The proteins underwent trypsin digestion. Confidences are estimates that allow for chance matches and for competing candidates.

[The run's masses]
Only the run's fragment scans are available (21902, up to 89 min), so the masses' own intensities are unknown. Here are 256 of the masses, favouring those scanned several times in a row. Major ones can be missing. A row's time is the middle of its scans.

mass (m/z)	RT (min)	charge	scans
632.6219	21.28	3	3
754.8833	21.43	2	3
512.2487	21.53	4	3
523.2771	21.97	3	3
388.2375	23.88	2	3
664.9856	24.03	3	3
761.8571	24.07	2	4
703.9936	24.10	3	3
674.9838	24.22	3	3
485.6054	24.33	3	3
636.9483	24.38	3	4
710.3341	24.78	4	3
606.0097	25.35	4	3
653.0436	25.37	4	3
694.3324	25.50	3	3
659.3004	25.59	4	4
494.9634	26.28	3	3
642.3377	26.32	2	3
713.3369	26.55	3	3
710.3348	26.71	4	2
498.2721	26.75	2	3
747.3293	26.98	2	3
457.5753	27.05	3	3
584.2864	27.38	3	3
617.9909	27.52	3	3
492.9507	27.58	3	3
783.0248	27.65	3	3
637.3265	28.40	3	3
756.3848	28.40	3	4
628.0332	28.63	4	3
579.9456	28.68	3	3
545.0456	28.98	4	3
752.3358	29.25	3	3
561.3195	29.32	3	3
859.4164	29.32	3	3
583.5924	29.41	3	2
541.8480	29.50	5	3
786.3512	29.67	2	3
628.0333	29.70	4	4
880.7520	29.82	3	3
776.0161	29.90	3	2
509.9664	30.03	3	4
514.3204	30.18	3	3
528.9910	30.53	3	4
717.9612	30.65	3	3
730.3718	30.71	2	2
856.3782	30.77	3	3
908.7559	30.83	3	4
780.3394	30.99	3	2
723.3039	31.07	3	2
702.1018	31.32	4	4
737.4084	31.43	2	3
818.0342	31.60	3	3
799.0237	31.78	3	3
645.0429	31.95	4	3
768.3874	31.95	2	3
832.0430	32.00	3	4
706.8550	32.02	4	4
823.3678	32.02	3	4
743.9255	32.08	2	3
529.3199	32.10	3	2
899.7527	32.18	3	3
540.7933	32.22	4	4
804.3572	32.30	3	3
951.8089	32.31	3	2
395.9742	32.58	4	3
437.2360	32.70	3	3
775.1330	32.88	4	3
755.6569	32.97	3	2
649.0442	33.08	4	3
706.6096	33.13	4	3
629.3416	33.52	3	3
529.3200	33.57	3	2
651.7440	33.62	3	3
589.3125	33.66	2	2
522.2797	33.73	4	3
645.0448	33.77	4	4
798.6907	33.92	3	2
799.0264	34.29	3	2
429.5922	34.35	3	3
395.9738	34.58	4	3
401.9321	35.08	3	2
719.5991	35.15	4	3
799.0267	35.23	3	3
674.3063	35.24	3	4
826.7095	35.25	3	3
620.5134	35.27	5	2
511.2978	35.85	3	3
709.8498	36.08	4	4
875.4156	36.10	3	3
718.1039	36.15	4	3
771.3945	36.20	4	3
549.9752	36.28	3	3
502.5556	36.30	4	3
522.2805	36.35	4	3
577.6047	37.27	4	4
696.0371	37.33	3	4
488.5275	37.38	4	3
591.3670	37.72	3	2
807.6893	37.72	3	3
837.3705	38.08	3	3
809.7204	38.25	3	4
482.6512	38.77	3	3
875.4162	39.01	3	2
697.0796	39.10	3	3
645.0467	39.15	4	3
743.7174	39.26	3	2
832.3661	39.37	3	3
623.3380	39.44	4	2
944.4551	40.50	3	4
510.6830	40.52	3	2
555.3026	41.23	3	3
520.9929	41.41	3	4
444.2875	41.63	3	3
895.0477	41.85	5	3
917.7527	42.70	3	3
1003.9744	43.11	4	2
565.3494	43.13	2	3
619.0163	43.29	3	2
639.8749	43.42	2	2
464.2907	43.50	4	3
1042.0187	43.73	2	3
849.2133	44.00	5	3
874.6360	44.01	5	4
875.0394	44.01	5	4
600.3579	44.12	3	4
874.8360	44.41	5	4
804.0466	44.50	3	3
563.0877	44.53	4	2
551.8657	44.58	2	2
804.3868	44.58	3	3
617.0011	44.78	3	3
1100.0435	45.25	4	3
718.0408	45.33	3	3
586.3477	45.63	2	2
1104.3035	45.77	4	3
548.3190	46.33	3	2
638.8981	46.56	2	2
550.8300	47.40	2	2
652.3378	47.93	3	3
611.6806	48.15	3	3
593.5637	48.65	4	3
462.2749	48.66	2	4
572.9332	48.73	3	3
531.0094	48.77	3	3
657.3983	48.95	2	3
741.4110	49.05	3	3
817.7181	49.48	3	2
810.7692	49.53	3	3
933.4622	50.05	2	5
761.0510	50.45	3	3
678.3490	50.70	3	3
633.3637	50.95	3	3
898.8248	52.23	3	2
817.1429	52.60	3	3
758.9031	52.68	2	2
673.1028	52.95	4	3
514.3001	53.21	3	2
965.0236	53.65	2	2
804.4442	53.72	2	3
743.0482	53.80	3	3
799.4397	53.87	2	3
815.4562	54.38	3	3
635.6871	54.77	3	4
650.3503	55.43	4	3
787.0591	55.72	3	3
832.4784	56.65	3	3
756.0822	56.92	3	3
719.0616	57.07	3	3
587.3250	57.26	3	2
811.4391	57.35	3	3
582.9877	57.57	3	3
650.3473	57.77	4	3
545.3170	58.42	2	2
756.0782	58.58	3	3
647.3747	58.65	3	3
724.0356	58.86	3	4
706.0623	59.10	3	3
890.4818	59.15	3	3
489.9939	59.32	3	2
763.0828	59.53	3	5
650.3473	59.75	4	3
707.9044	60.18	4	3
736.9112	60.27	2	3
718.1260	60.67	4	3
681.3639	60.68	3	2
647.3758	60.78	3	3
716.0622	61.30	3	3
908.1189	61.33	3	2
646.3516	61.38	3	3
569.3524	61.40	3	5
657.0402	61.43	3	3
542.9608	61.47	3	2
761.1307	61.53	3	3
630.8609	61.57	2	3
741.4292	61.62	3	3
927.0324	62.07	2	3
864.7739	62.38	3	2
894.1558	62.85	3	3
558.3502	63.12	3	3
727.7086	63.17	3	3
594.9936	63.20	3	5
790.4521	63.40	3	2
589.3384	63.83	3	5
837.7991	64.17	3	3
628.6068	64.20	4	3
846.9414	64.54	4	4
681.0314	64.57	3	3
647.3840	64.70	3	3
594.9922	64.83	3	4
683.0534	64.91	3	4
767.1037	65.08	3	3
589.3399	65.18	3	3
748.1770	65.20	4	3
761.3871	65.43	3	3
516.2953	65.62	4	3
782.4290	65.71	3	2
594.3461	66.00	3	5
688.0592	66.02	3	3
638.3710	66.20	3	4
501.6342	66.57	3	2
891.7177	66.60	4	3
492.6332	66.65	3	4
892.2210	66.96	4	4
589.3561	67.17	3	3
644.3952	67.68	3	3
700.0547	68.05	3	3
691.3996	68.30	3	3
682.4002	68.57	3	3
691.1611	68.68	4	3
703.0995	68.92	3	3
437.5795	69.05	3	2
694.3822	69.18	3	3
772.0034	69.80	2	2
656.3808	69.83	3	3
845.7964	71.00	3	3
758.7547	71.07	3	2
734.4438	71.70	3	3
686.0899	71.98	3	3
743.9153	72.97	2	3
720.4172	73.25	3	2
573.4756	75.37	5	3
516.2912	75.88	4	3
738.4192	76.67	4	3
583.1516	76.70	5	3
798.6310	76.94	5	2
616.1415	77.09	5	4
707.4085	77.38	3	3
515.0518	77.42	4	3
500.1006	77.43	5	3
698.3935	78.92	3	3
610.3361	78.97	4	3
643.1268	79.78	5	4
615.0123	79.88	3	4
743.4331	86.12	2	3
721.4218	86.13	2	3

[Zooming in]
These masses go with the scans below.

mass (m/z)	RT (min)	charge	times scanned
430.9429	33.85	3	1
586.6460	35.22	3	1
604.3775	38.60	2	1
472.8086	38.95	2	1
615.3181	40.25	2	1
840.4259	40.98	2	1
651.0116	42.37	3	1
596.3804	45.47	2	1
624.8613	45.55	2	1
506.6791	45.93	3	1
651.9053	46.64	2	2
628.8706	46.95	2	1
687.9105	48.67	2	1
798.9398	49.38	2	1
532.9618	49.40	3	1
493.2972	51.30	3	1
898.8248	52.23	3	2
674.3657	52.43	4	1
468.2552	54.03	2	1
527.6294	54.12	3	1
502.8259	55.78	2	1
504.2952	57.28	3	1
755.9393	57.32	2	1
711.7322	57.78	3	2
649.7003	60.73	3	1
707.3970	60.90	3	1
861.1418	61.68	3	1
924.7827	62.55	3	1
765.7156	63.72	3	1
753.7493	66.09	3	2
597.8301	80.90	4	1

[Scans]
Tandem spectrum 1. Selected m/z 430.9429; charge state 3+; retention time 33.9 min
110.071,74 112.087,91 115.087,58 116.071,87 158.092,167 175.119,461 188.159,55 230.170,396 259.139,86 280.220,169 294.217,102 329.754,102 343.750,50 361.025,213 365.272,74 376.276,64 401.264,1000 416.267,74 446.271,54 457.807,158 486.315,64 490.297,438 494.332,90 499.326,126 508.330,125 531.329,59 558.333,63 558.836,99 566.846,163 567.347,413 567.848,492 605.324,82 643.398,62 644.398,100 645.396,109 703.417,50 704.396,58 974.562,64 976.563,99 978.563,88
Top candidate: (tmt)-K(tmt)VDLTTR
Reliability: 0.99
Labelled peaks:
- y1 +R, 175.119
- y4 +LTT, 490.297
- y5 +D, 605.324
- y6 +V, 704.396
- b1^2 +(tmt)-K(tmt), 294.217
- b2^2 +V, 343.750
- b3^2 +D, 401.264
- b4^2 +L, 457.807
- b5^2 +T, 508.330
- y1-NH3, 158.092
- y2-NH3, 259.139
- b5-H2O^2, 499.326
- R-NH3 immonium, 112.087
- intact tag, 230.170

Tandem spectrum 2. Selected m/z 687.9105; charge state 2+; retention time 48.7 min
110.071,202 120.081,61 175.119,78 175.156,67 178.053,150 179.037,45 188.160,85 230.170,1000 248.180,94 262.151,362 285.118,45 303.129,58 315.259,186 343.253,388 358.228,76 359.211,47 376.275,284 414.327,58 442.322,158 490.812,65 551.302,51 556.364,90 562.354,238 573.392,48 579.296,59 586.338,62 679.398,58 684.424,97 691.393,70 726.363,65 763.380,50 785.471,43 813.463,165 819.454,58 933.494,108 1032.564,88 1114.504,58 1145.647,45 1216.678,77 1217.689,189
Top candidate: (tmt)-LVNQEWK(tmt)
Reliability: 0.99
Labelled peaks:
- y1 +K(tmt), 376.275
- y2 +W, 562.354
- y3 +E, 691.393
- y4 +Q, 819.454
- y5 +N, 933.494
- y6 +V, 1032.564
- b1 +(tmt)-L, 343.253
- b2 +V, 442.322
- b3 +N, 556.364
- b4 +Q, 684.424
- b5 +E, 813.463
- a1, 315.259
- a2, 414.327
- a5, 785.471
- p-NH3^2, 679.398
- intact tag, 230.170

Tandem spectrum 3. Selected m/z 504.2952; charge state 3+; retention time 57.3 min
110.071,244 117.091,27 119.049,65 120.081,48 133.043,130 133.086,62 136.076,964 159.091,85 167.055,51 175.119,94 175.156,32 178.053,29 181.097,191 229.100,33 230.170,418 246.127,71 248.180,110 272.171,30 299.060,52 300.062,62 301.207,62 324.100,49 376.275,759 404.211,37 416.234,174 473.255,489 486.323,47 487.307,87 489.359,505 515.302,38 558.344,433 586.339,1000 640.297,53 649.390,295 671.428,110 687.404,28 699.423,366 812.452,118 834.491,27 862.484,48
Top candidate: (tmt)-ADGLIYC(cam)LK(tmt)
Reliability: 0.99
Labelled peaks:
- y1 +K(tmt), 376.275
- y2 +L, 489.359
- y3 +C(cam), 649.390
- y4 +Y, 812.452
- b1 +(tmt)-A, 301.207
- b2 +D, 416.234
- b3 +G, 473.255
- b4 +L, 586.339
- b5 +I, 699.423
- b6 +Y, 862.484
- a4, 558.344
- a5, 671.428
- a6, 834.491
- int YC(cam), 324.100
- C(cam) immonium, 133.043
- Y immonium, 136.076
- intact tag, 230.170

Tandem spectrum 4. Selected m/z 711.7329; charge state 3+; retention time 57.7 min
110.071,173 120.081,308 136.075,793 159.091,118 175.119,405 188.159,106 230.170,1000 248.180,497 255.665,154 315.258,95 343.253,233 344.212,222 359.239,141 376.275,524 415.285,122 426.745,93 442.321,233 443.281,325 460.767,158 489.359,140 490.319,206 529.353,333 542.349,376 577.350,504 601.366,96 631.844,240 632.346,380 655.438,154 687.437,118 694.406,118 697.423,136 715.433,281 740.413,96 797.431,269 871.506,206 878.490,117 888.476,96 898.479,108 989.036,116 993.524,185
Top candidate: (tmt)-NVVITDVNEYRLELAR
Reliability: 0.99
Labelled peaks:
- y1 +R, 175.119
- y3 +LA, 359.239
- y5 +LE, 601.366
- y7^2 +YR, 460.767
- y10^2 +VNE, 631.844
- b1 +(tmt)-N, 344.212
- b2 +V, 443.281
- b3 +V, 542.349
- b4 +I, 655.438
- b6 +TD, 871.506
- a2, 415.285
- Y immonium, 136.075
- intact tag, 230.170

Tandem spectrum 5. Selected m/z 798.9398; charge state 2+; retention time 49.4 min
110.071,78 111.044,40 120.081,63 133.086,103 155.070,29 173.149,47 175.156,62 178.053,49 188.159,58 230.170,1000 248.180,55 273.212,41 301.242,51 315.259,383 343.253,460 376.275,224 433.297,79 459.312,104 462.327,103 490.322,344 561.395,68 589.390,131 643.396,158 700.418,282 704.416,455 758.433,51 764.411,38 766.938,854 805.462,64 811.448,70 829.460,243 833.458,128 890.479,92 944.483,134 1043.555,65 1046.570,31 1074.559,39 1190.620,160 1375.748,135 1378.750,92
Top candidate: (tmt)-IFVDEGPSM(ox)K(tmt)
Reliability: 0.99
Labelled peaks:
- y1 +K(tmt), 376.275
- y5, 764.411
- b1 +(tmt)-I, 343.253
- b2 +F, 490.322
- b3 +V, 589.390
- b4 +D, 704.416
- b5 +E, 833.458
- b6 +G, 890.479
- b8 +PS, 1074.559
- y2-CH4SO, 459.312
- y4-CH4SO, 643.396
- y5-CH4SO, 700.418
- y6-CH4SO, 829.460
- y7-CH4SO, 944.483
- y8-CH4SO, 1043.555
- y9-CH4SO, 1190.620
- a1, 315.259
- a2, 462.327
- a3, 561.395
- a5, 805.462
- a8, 1046.570
- p-CH4SO^2, 766.938
- F immonium, 120.081
- intact tag, 230.170

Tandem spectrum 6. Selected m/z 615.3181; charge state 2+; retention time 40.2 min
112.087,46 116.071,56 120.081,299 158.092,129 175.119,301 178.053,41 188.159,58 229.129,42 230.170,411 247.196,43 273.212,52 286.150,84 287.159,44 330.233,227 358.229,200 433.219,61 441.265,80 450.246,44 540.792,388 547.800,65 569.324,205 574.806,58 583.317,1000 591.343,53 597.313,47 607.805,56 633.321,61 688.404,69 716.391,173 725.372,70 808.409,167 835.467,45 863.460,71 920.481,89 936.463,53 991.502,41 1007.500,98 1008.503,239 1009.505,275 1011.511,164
Top candidate: (tmt)-QM(ox)QFFGAR
Reliability: 0.99
Labelled peaks:
- y1 +R, 175.119
- y4 +FGA, 450.246
- y5 +F, 597.313
- y6 +Q, 725.372
- b1 +(tmt)-Q, 358.229
- b3 +M(ox)Q, 633.321
- y1-NH3, 158.092
- y2-NH3, 229.129
- y3-NH3, 286.150
- y4-NH3, 433.219
- y7-CH4SO, 808.409
- b2-CH4SO, 441.265
- b3-CH4SO, 569.324
- b4-CH4SO, 716.391
- b5-CH4SO, 863.460
- b6-CH4SO, 920.481
- a1, 330.233
- p-CH4SO^2, 583.317
- R-NH3 immonium, 112.087
- F immonium, 120.081
- intact tag, 230.170

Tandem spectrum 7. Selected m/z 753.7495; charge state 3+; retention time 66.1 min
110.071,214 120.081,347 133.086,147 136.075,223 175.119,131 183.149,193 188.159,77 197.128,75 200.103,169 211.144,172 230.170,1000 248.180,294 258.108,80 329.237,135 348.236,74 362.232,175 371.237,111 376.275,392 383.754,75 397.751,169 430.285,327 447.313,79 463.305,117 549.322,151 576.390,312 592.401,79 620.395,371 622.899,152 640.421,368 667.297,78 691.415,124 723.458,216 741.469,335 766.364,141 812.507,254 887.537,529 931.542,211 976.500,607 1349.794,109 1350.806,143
Top candidate: (tmt)-VTPLTAQETLPLVQC(cam)FGR
Reliability: 0.99
Labelled peaks:
- y1 +R, 175.119
- y5, 667.297
- y6 +V, 766.364
- y8 +PL, 976.500
- b1 +(tmt)-V, 329.237
- b2 +T, 430.285
- b4 +PL, 640.421
- b5 +T, 741.469
- b6 +A, 812.507
- b5-H2O, 723.458
- F immonium, 120.081
- intact tag, 230.170

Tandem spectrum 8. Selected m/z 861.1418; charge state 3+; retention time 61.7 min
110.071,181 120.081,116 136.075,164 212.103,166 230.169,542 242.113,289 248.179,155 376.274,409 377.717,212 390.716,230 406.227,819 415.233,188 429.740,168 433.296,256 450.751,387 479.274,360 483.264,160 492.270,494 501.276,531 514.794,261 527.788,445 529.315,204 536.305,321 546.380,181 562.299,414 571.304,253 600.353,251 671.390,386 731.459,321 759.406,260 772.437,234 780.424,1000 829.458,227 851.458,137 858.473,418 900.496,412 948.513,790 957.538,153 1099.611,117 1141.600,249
Top candidate: (tmt)-EAVAATGATASVIYVPAPFC(cam)K(tmt)
Reliability: 0.99
Labelled peaks:
- y1 +K(tmt), 376.274
- y2 +C(cam), 536.305
- y4 +PF, 780.424
- y4^2, 390.716
- y5 +A, 851.458
- y6 +P, 948.513
- b3 +(tmt)-EAV, 529.315
- b4 +A, 600.353
- b5 +A, 671.390
- b6 +T, 772.437
- b7 +G, 829.458
- b8 +A, 900.496
- b11-H2O, 1141.600
- F immonium, 120.081
- Y immonium, 136.075
- intact tag, 230.169

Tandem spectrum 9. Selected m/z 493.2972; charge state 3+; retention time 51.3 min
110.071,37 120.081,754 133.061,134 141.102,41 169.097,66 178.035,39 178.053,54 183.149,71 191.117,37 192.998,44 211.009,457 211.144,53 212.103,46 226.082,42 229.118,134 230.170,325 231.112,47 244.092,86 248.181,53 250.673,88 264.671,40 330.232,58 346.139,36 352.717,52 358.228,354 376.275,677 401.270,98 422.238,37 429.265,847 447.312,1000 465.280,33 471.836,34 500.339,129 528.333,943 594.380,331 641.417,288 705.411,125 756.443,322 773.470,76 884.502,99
Top candidate: (tmt)-QAVLDQFAK(tmt)
Reliability: 0.99
Labelled peaks:
- y1 +K(tmt), 376.275
- y2 +A, 447.312
- y3 +F, 594.380
- b1 +(tmt)-Q, 358.228
- b2 +A, 429.265
- b3 +V, 528.333
- b4 +L, 641.417
- b5 +D, 756.443
- b6 +Q, 884.502
- y4-NH3, 705.411
- a1, 330.232
- a2, 401.270
- a3, 500.339
- int LD, 229.118
- int DQ, 244.092
- F immonium, 120.081
- intact tag, 230.170

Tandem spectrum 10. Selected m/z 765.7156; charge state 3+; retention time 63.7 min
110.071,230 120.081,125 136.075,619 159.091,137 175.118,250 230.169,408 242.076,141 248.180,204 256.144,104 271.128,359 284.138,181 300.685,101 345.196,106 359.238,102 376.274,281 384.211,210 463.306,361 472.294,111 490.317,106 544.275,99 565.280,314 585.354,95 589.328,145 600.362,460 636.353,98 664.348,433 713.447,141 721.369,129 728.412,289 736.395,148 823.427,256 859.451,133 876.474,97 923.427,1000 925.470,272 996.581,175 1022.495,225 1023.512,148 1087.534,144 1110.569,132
Top candidate: (tmt)-DYGVGSDVYSVTSFTELAR
Reliability: 0.99
Labelled peaks:
- y1 +R, 175.118
- y3 +LA, 359.238
- y5 +TE, 589.328
- y6 +F, 736.395
- y7 +S, 823.427
- y10 +SVT, 1110.569
- b1 +(tmt)-D, 345.196
- b3 +YG, 565.280
- b4 +V, 664.348
- b5 +G, 721.369
- b7 +SD, 923.427
- b8 +V, 1022.495
- a4, 636.353
- F immonium, 120.081
- Y immonium, 136.075
- intact tag, 230.169

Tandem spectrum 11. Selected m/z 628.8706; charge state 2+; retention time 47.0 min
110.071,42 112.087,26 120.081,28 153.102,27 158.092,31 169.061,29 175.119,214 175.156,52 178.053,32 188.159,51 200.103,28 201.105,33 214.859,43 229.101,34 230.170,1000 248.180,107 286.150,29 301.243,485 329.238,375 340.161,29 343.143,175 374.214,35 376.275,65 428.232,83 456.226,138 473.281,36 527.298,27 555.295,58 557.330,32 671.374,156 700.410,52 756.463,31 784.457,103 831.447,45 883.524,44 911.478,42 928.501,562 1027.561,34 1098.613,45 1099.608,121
Top candidate: (tmt)-VPMNIVAQR
Reliability: 0.99
Labelled peaks:
- y1 +R, 175.119
- y3 +AQ, 374.214
- y4 +V, 473.281
- y6 +NI, 700.410
- y7 +M, 831.447
- y8 +P, 928.501
- b1 +(tmt)-V, 329.238
- b3 +PM, 557.330
- b4 +N, 671.374
- b5 +I, 784.457
- b6 +V, 883.524
- y1-NH3, 158.092
- y2-NH3, 286.150
- y8-NH3, 911.478
- a1, 301.243
- a5, 756.463
- int AQ, 200.103
- int PM-CO, 201.105
- int PM, 229.101
- int PMN, 343.143
- int PMNI, 456.226
- int PMNIV, 555.295
- R-NH3 immonium, 112.087
- intact tag, 230.170

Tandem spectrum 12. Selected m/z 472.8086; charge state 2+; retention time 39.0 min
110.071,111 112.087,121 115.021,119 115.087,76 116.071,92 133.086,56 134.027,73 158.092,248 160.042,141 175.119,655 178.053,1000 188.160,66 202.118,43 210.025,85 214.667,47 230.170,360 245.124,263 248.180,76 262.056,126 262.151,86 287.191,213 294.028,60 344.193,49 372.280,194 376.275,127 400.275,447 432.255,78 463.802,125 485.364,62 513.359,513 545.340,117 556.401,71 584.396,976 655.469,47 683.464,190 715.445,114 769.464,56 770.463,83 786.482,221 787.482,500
Top candidate: (tmt)-GIIAVSR
Reliability: 0.99
Labelled peaks:
- y1 +R, 175.119
- y2 +S, 262.151
- y4 +AV, 432.255
- y5 +I, 545.340
- b1 +(tmt)-G, 287.191
- b2 +I, 400.275
- b3 +I, 513.359
- b4 +A, 584.396
- b5 +V, 683.464
- y1-NH3, 158.092
- y2-NH3, 245.124
- y3-NH3, 344.193
- a2, 372.280
- a3, 485.364
- a4, 556.401
- a5, 655.469
- p-H2O^2, 463.802
- R-NH3 immonium, 112.087
- intact tag, 230.170

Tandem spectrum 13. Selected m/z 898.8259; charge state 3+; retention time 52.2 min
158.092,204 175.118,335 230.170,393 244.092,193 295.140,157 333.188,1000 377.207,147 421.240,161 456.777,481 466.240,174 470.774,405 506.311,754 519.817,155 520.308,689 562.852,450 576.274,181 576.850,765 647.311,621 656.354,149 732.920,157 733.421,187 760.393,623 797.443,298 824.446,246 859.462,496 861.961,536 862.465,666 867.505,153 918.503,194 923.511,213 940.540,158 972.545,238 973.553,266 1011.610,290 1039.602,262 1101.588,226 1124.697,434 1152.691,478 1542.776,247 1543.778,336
Top candidate: (tmt)-EGTRPAVVIPTNEELVIAQDASR
Reliability: 0.99
Labelled peaks:
- y1 +R, 175.118
- y3 +AS, 333.188
- y5 +QD, 576.274
- y6 +A, 647.311
- y7 +I, 760.393
- y8 +V, 859.462
- y9 +L, 972.545
- y10 +E, 1101.588
- y14, 1542.776
- b6^2, 421.240
- b7 +V, 940.540
- b7^2, 470.774
- b8 +V, 1039.602
- b8^2, 520.308
- b9 +I, 1152.691
- b9^2, 576.850
- b12^2 +PTN, 732.920
- b13^2 +E, 797.443
- b14^2 +E, 861.961
- b15^2 +L, 918.503
- y1-NH3, 158.092
- b4-NH3, 656.354
- b5-NH3^2, 377.207
- b6-NH3, 824.446
- b7-NH3, 923.511
- a8, 1011.610
- a9, 1124.697
- int NE, 244.092
- intact tag, 230.170
- b12^2 13C, 733.421
- b14^2 13C, 862.465
- y9 13C, 973.553
- y14 13C, 1543.778

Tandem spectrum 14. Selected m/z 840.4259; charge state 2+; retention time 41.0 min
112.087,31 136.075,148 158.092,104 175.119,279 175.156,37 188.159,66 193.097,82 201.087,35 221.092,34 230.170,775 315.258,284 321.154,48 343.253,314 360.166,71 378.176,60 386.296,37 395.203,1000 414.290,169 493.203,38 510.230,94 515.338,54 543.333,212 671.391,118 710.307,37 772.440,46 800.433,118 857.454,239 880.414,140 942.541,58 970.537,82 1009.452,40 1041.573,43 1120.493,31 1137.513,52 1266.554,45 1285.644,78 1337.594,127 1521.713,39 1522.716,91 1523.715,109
Top candidate: (tmt)-IAEQEGIAEDGYR
Reliability: 0.99
Labelled peaks:
- y1 +R, 175.119
- y3 +GY, 395.203
- y4 +D, 510.230
- y6 +AE, 710.307
- y8 +GI, 880.414
- y9 +E, 1009.452
- y10 +Q, 1137.513
- y11 +E, 1266.554
- y12 +A, 1337.594
- b1 +(tmt)-I, 343.253
- b2 +A, 414.290
- b3 +E, 543.333
- b4 +Q, 671.391
- b5 +E, 800.433
- b6 +G, 857.454
- b7 +I, 970.537
- b8 +A, 1041.573
- b10 +ED, 1285.644
- y1-NH3, 158.092
- y2-NH3, 321.154
- y3-NH3, 378.176
- y4-NH3, 493.203
- y10-NH3, 1120.493
- a1, 315.258
- a2, 386.296
- a3, 515.338
- a5, 772.440
- a7, 942.541
- int GY-CO, 193.097
- int AE, 201.087
- int GY, 221.092
- R-NH3 immonium, 112.087
- Y immonium, 136.075
- intact tag, 230.170

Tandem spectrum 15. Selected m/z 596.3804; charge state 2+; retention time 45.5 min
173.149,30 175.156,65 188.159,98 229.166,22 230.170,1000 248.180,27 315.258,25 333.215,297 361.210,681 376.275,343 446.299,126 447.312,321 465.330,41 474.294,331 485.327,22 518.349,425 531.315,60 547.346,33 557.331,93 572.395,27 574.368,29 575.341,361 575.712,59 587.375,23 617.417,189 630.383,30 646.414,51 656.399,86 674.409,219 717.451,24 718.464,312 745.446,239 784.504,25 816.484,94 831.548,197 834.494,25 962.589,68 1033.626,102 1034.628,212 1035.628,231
Top candidate: (tmt)-MITVAAK(tmt)
Reliability: 0.85
Other possibilities: (tmt)-MLTVAAK(tmt) 0.10
Labelled peaks (first sequence):
- y1 +K(tmt), 376.275
- y2 +A, 447.312
- y3 +A, 518.349
- y4 +V, 617.417
- y5 +T, 718.464
- y6 +I, 831.548
- b1 +(tmt)-M, 361.210
- b2 +I, 474.294
- b3 +T, 575.341
- b4 +V, 674.409
- b5 +A, 745.446
- b6 +A, 816.484
- b3-H2O, 557.331
- b4-H2O, 656.399
- a1, 333.215
- a2, 446.299
- a3, 547.346
- a4, 646.414
- a5, 717.451
- p-H2O^2, 587.375
- intact tag, 230.170

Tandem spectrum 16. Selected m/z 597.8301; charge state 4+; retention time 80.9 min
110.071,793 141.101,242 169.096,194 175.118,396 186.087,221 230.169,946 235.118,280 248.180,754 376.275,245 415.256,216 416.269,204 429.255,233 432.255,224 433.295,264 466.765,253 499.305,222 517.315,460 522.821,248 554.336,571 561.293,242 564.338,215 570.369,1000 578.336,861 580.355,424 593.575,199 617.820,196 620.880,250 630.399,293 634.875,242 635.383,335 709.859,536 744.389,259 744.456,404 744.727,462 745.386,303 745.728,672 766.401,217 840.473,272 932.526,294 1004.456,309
Top candidate: (tmt)-ITRQEIGQIVGC(cam)SRETVGR
Reliability: 0.90
Labelled peaks:
- y1 +R, 175.118
- y4 +TVG, 432.255
- y5 +E, 561.293
- y13^2, 709.859
- y14^2 +I, 766.401
- b5^2, 429.255
- b8^2 +IGQ, 578.336
- b9^2 +I, 634.875
- y9-NH3, 1004.456
- b5-NH3, 840.473
- p-NH3^4, 593.575
- intact tag, 230.169
- b9^2 13C, 635.383

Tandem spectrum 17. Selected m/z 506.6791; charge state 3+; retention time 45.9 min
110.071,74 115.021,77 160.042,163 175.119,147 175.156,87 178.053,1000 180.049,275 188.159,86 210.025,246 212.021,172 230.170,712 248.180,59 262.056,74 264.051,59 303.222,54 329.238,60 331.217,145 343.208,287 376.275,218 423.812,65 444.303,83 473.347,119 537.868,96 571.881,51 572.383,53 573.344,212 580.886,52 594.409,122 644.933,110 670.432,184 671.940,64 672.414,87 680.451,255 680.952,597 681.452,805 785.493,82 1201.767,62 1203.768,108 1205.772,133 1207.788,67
Top candidate: (tmt)-TLEVLK(tmt)K(tmt)
Reliability: 0.65
Other possibilities: (tmt)-TIEVIK(tmt)K(tmt) 0.35
Labelled peaks (first sequence):
- y1 +K(tmt), 376.275
- y3^2 +LK(tmt), 423.812
- y4^2 +V, 473.347
- y5^2 +E, 537.868
- y6^2 +L, 594.409
- b1 +(tmt)-T, 331.217
- b2 +L, 444.303
- b3 +E, 573.344
- b4 +V, 672.414
- b5 +L, 785.493
- b6^2 +K(tmt), 571.881
- a1, 303.222
- intact tag, 230.170
- b6^2 13C, 572.383

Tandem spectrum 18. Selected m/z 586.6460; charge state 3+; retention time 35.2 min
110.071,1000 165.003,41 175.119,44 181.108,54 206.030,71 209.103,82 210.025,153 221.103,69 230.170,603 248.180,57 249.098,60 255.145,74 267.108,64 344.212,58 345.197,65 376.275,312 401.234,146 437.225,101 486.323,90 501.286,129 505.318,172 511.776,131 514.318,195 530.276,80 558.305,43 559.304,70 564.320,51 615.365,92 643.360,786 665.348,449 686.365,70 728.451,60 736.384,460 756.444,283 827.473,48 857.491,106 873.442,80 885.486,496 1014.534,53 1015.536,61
Top candidate: (tmt)-NGIEIEHAC(cam)EK(tmt)
Reliability: 0.99
Labelled peaks:
- y1 +K(tmt), 376.275
- y2 +E, 505.318
- y3 +C(cam), 665.348
- y4 +A, 736.384
- y5 +H, 873.442
- y5^2, 437.225
- b1 +(tmt)-N, 344.212
- b2 +G, 401.234
- b3 +I, 514.318
- b4 +E, 643.360
- b5 +I, 756.444
- b6 +E, 885.486
- b7^2 +H, 511.776
- a3, 486.323
- a4, 615.365
- a5, 728.451
- a6, 857.491
- int HA-CO, 181.108
- int HA, 209.103
- int EH-H2O, 249.098
- int EH, 267.108
- H immonium, 110.071
- intact tag, 230.170

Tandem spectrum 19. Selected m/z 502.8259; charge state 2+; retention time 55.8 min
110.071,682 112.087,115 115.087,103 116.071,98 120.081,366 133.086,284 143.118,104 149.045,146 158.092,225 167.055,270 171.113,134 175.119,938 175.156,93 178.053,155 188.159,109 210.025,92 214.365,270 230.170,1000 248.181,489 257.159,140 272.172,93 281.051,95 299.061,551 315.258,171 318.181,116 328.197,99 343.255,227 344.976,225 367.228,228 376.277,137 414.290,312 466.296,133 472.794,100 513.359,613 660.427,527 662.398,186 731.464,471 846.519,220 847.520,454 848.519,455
Top candidate: (tmt)-LAVFAVR
Reliability: 0.85
Labelled peaks:
- y1 +R, 175.119
- y6, 662.398
- b1 +(tmt)-L, 343.255
- b2 +A, 414.290
- b3 +V, 513.359
- b4 +F, 660.427
- b5 +A, 731.464
- y1-NH3, 158.092
- y2-NH3, 257.159
- y3-NH3, 328.197
- a1, 315.258
- int AVF, 318.181
- R-NH3 immonium, 112.087
- F immonium, 120.081
- intact tag, 230.170

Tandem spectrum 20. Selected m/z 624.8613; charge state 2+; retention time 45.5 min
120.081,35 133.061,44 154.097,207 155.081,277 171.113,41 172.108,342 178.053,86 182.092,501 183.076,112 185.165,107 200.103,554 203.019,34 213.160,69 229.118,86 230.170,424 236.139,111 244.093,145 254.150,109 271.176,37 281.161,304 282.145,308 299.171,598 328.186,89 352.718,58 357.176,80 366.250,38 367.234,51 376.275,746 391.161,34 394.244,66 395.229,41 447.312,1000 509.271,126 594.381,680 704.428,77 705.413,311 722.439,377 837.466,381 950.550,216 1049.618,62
Relative to scan 9, the neutral mass is about 229.16 Da lighter. The peaks in common include that scan's y1, y2 and y3. Shifted by that mass: scan 9's b2 to 200.103, b3 to 299.171.
Top candidate: QAVLDQFAK(tmt)
Reliability: 0.99
Labelled peaks:
- y1 +K(tmt), 376.275
- y2 +A, 447.312
- y3 +F, 594.381
- y4 +Q, 722.439
- y5 +D, 837.466
- y6 +L, 950.550
- y7 +V, 1049.618
- b2 +QA, 200.103
- b3 +V, 299.171
- y4-H2O, 704.428
- y4-NH3, 705.413
- b2-H2O, 182.092
- b2-NH3, 183.076
- b3-H2O, 281.161
- b3-NH3, 282.145
- b4-H2O, 394.244
- b4-NH3, 395.229
- b5-H2O, 509.271
- a2, 172.108
- a3, 271.176
- int AV, 171.113
- int VL-CO, 185.165
- int VL, 213.160
- int LD, 229.118
- int DQ, 244.093
- int VLD, 328.186
- int LDQ, 357.176
- int DQF, 391.161
- F immonium, 120.081
- intact tag, 230.170

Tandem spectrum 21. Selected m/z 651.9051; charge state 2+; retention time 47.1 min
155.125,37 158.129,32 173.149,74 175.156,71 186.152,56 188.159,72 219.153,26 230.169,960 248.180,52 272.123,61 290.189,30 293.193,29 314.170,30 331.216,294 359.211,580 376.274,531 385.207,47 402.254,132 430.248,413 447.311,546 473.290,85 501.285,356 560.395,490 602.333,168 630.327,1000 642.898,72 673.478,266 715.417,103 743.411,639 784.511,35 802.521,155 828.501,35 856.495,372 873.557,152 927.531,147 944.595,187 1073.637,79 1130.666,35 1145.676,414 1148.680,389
Top candidate: (tmt)-EAAEILAK(tmt)
Reliability: 0.99
Labelled peaks:
- y1 +K(tmt), 376.274
- y2 +A, 447.311
- y3 +L, 560.395
- y4 +I, 673.478
- y5 +E, 802.521
- y6 +A, 873.557
- y7 +A, 944.595
- b1 +(tmt)-E, 359.211
- b2 +A, 430.248
- b3 +A, 501.285
- b4 +E, 630.327
- b5 +I, 743.411
- b6 +L, 856.495
- b7 +A, 927.531
- y5-H2O, 784.511
- a1, 331.216
- a2, 402.254
- a3, 473.290
- a4, 602.333
- a5, 715.417
- a6, 828.501
- p-H2O^2, 642.898
- int AAE, 272.123
- int AEI, 314.170
- int AAEI, 385.207
- intact tag, 230.169

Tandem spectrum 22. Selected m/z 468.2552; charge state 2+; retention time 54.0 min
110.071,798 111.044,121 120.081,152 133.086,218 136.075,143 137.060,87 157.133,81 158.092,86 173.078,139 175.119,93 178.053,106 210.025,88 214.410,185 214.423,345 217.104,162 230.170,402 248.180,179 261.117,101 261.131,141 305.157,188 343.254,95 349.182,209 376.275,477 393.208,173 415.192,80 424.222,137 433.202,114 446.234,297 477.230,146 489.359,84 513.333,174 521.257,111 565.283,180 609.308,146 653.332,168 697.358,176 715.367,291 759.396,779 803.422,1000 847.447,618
Top candidate: unknown

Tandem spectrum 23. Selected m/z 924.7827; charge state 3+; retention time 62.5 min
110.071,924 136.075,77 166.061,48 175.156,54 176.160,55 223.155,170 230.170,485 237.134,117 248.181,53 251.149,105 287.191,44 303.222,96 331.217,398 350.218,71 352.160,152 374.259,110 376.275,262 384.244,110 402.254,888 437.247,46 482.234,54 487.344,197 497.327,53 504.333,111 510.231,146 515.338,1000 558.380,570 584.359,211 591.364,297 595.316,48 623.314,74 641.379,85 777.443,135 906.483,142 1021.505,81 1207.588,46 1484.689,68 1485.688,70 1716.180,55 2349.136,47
Top candidate: unidentified

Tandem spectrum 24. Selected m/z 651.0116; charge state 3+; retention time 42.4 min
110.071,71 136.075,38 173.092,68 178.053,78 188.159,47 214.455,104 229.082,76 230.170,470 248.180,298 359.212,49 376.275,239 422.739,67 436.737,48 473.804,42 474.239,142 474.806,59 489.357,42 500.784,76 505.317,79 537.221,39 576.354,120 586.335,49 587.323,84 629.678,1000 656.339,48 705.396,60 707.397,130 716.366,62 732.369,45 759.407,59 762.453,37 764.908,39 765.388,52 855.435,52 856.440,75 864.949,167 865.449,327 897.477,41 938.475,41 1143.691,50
Top candidate: (tmt)-EDIERM(ox)VQEAEK(tmt)
Reliability: 0.99
Labelled peaks:
- y1 +K(tmt), 376.275
- y2 +E, 505.317
- y3 +A, 576.354
- y4 +E, 705.396
- b1 +(tmt)-E, 359.212
- b2 +D, 474.239
- b3 +I, 587.323
- b4 +E, 716.366
- b5^2 +R, 436.737
- b5-NH3, 855.435
- p-CH4SO^3, 629.678
- intact tag, 230.170

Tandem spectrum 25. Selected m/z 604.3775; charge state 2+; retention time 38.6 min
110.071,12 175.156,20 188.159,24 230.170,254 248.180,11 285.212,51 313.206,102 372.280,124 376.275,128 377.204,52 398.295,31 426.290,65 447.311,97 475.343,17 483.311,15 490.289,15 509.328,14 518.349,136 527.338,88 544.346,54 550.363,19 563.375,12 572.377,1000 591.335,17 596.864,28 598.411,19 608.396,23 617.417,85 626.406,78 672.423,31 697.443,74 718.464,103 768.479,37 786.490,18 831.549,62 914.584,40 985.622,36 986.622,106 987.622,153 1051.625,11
Compared with scan 15, the neutral mass is about 15.99 Da heavier. Shared peaks include that scan's y1, y2, y3, y4, y5 and y6. Moved by the same mass: scan 15's b1 to 377.204, b2 to 490.289, b3 to 591.335.
Top candidate: (tmt)-M(ox)ITVAAK(tmt)
Reliability: 0.85
Other possibilities: (tmt)-M(ox)LTVAAK(tmt) 0.10
Labelled peaks (first sequence):
- y1 +K(tmt), 376.275
- y2 +A, 447.311
- y3 +A, 518.349
- y4 +V, 617.417
- y5 +T, 718.464
- y6 +I, 831.549
- b1 +(tmt)-M(ox), 377.204
- b2 +I, 490.289
- b3 +T, 591.335
- b2-CH4SO, 426.290
- b3-CH4SO, 527.338
- b4-CH4SO, 626.406
- b5-CH4SO, 697.443
- b6-CH4SO, 768.479
- p-CH4SO^2, 572.377
- intact tag, 230.170

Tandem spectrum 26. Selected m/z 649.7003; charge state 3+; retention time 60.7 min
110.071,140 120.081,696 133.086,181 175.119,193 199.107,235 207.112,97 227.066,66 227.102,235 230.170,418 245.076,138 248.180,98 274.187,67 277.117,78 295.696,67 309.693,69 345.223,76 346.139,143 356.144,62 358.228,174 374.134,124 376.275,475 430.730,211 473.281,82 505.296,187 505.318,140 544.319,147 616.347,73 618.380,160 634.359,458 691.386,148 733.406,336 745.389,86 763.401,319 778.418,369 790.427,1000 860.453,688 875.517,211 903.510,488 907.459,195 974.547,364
Top candidate: (tmt)-QFIDGLALPEEEK(tmt)
Reliability: 0.99
Labelled peaks:
- y1 +K(tmt), 376.275
- y2 +E, 505.318
- y3 +E, 634.359
- y4 +E, 763.401
- y5 +P, 860.453
- y5^2, 430.730
- b1 +(tmt)-Q, 358.228
- b2 +F, 505.296
- b3 +I, 618.380
- b4 +D, 733.406
- b5 +G, 790.427
- b6 +L, 903.510
- b7 +A, 974.547
- y3-H2O, 616.347
- y4-H2O, 745.389
- a6, 875.517
- int PE-CO, 199.107
- int PE, 227.102
- int PEE, 356.144
- F immonium, 120.081
- intact tag, 230.170

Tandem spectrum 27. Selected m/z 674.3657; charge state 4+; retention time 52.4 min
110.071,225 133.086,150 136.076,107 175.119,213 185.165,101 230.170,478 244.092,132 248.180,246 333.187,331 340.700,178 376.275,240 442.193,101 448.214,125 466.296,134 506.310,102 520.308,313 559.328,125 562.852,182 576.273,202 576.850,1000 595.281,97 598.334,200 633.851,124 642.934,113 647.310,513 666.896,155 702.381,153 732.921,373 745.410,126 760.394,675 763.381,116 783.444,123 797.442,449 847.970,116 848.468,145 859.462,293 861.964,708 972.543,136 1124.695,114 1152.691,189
Same neutral mass as scan 13, in a different charge state and at about the same time. Shared peaks include that scan's b14^2, y1, y3, y5, y6, y7, y8 and y9.
Top candidate: (tmt)-EGTRPAVVIPTNEELVIAQDASR
Reliability: 0.90
Labelled peaks:
- y1 +R, 175.119
- y3 +AS, 333.187
- y4 +D, 448.214
- y5 +Q, 576.273
- y6 +A, 647.310
- y7 +I, 760.394
- y8 +V, 859.462
- y9 +L, 972.543
- b8^2, 520.308
- b9 +I, 1152.691
- b9^2, 576.850
- b12^2 +PTN, 732.921
- b13^2 +E, 797.442
- b14^2 +E, 861.964
- y14-NH3^2, 763.381
- b11-H2O^2, 666.896
- a9, 1124.695
- int NE, 244.092
- int PTNE, 442.193
- intact tag, 230.170

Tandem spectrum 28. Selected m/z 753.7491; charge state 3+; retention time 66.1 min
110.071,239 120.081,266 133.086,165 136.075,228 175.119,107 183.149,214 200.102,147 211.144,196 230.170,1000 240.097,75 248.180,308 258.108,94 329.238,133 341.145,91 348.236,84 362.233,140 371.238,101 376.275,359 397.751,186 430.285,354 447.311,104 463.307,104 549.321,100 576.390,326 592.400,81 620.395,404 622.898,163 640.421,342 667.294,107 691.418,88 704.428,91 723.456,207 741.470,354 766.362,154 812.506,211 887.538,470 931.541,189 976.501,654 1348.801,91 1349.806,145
The same precursor as scan 7 and at about the same time. The peaks in common include that scan's b2, b4, b5, b6, y1, y5, y6 and y8.
Top candidate: (tmt)-VTPLTAQETLPLVQC(cam)FGR
Reliability: 0.99
Labelled peaks:
- y1 +R, 175.119
- y5, 667.294
- y6 +V, 766.362
- y8 +PL, 976.501
- b1 +(tmt)-V, 329.238
- b2 +T, 430.285
- b4 +PL, 640.421
- b5 +T, 741.470
- b6 +A, 812.506
- b5-H2O, 723.456
- F immonium, 120.081
- intact tag, 230.170

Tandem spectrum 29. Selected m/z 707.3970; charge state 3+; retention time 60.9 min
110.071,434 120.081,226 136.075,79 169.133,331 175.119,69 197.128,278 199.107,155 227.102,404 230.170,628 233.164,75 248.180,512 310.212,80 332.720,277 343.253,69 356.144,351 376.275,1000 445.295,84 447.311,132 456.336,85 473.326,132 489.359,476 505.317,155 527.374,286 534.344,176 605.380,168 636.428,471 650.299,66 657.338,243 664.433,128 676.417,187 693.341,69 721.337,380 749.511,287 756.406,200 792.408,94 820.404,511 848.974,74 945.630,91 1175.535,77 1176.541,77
Top candidate: (tmt)-EM(ox)GSAVPEEPVLFIK(tmt)
Reliability: 0.99
Labelled peaks:
- y1 +K(tmt), 376.275
- y2 +I, 489.359
- y3 +F, 636.428
- y4 +L, 749.511
- y6 +PV, 945.630
- b4, 650.299
- b5 +A, 721.337
- b6 +V, 820.404
- b9 +PEE, 1175.535
- b5-CH4SO, 657.338
- b6-CH4SO, 756.406
- a5, 693.341
- a6, 792.408
- int PVL, 310.212
- int PEE, 356.144
- F immonium, 120.081
- intact tag, 230.170
- b9 13C, 1176.541

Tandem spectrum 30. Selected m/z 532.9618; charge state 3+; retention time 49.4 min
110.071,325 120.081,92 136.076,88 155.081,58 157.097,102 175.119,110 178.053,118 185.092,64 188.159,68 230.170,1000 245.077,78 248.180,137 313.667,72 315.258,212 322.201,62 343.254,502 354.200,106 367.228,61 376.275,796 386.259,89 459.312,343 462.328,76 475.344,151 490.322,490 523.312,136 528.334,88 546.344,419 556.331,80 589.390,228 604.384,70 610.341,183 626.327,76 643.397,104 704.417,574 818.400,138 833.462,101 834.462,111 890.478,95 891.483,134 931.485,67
Same neutral mass as scan 5, at another charge and at about the same time. Shared peaks include scan 5's b1, b2, b3, b4, b5, b6 and y1.
Top candidate: (tmt)-IFVDEGPSM(ox)K(tmt)
Reliability: 0.99
Labelled peaks:
- y1 +K(tmt), 376.275
- y2 +M(ox), 523.312
- y3 +S, 610.341
- y4^2 +P, 354.200
- b1 +(tmt)-I, 343.254
- b2 +F, 490.322
- b3 +V, 589.390
- b4 +D, 704.417
- b5 +E, 833.462
- b6 +G, 890.478
- y2-CH4SO, 459.312
- y3-CH4SO, 546.344
- y4-CH4SO, 643.397
- y4-CH4SO^2, 322.201
- a1, 315.258
- a2, 462.328
- int GP, 155.081
- int PS-CO, 157.097
- int PS, 185.092
- int DE, 245.077
- F immonium, 120.081
- intact tag, 230.170

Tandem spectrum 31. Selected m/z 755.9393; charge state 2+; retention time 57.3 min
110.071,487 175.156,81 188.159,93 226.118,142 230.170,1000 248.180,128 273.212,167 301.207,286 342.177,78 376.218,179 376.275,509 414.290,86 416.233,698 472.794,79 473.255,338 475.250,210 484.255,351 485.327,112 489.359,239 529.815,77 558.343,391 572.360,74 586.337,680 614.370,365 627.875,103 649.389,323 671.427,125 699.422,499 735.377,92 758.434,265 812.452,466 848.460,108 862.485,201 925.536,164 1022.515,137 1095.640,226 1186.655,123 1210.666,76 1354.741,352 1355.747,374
The same neutral mass as scan 3, at another charge and at about the same time. Recurring here: that scan's b3, b4, b5, b6, y1, y2, y3 and y4.
Top candidate: (tmt)-ADGLIYC(cam)LK(tmt)
Reliability: 0.99
Labelled peaks:
- y1 +K(tmt), 376.275
- y2 +L, 489.359
- y3 +C(cam), 649.389
- y4 +Y, 812.452
- y5 +I, 925.536
- y7 +GL, 1095.640
- y8 +D, 1210.666
- b1 +(tmt)-A, 301.207
- b2 +D, 416.233
- b3 +G, 473.255
- b4 +L, 586.337
- b5 +I, 699.422
- b6 +Y, 862.485
- b7 +C(cam), 1022.515
- a1, 273.212
- a4, 558.343
- a5, 671.427
- intact tag, 230.170
Likely also present: (tmt)-AIAEHTDLPQILYNVPSR (3+, m/z 756.08): b2 414.290, b3 485.327, b4 614.370, y6 735.377, y7 848.460, y10 1186.655

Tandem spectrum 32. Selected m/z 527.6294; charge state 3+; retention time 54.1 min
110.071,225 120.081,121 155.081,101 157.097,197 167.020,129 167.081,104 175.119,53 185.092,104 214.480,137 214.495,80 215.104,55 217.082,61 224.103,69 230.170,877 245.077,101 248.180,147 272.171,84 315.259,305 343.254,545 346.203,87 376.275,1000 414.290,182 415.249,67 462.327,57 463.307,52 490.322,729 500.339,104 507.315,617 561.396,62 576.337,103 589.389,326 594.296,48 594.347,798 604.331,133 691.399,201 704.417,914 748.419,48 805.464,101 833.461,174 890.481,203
Relative to scan 30, the neutral mass is about 16.00 Da lighter. Shared peaks include that scan's b1, b2, b3, b4, b5, b6 and y1. Moved by the same mass, divided by the ion's charge: scan 30's y2 to 507.315, y3 to 594.347, y4^2 to 346.203.
Top candidate: (tmt)-IFVDEGPSMK(tmt)
Reliability: 0.99
Labelled peaks:
- y1 +K(tmt), 376.275
- y2 +M, 507.315
- y3 +S, 594.347
- y4 +P, 691.399
- y4^2, 346.203
- y5 +G, 748.419
- b1 +(tmt)-I, 343.254
- b2 +F, 490.322
- b3 +V, 589.389
- b4 +D, 704.417
- b5 +E, 833.461
- b6 +G, 890.481
- y3-H2O, 576.337
- a1, 315.259
- a2, 462.327
- a3, 561.396
- a5, 805.464
- int GP, 155.081
- int PS-CO, 157.097
- int PS-H2O, 167.081
- int PS, 185.092
- int VD, 215.104
- int DE-CO, 217.082
- int DE, 245.077
- F immonium, 120.081
- intact tag, 230.170

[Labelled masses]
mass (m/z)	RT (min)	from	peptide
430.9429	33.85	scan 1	(tmt)-K(tmt)VDLTTR
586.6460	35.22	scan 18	(tmt)-NGIEIEHAC(cam)EK(tmt)
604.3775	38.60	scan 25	(tmt)-M(ox)ITVAAK(tmt)
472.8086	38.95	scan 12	(tmt)-GIIAVSR
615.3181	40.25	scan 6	(tmt)-QM(ox)QFFGAR
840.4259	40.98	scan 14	(tmt)-IAEQEGIAEDGYR
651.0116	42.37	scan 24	(tmt)-EDIERM(ox)VQEAEK(tmt)
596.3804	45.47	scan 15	(tmt)-MITVAAK(tmt)
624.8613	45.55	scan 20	QAVLDQFAK(tmt)
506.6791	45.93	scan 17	(tmt)-TLEVLK(tmt)K(tmt) (I or L uncertain)
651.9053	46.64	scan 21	(tmt)-EAAEILAK(tmt)
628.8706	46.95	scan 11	(tmt)-VPMNIVAQR
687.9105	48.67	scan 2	(tmt)-LVNQEWK(tmt)
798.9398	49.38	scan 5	(tmt)-IFVDEGPSM(ox)K(tmt)
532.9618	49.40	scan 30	(tmt)-IFVDEGPSM(ox)K(tmt)
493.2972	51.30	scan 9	(tmt)-QAVLDQFAK(tmt)
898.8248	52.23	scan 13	(tmt)-EGTRPAVVIPTNEELVIAQDASR
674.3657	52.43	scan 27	(tmt)-EGTRPAVVIPTNEELVIAQDASR
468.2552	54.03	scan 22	unassigned
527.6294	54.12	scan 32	(tmt)-IFVDEGPSMK(tmt)
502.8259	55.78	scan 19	(tmt)-LAVFAVR
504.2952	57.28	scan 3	(tmt)-ADGLIYC(cam)LK(tmt)
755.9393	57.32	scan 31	(tmt)-ADGLIYC(cam)LK(tmt)
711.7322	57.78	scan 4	(tmt)-NVVITDVNEYRLELAR
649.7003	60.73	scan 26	(tmt)-QFIDGLALPEEEK(tmt)
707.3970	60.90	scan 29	(tmt)-EM(ox)GSAVPEEPVLFIK(tmt)
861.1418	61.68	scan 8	(tmt)-EAVAATGATASVIYVPAPFC(cam)K(tmt)
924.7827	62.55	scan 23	unassigned
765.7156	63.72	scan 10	(tmt)-DYGVGSDVYSVTSFTELAR
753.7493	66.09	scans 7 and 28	(tmt)-VTPLTAQETLPLVQC(cam)FGR
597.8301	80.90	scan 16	(tmt)-ITRQEIGQIVGC(cam)SRETVGR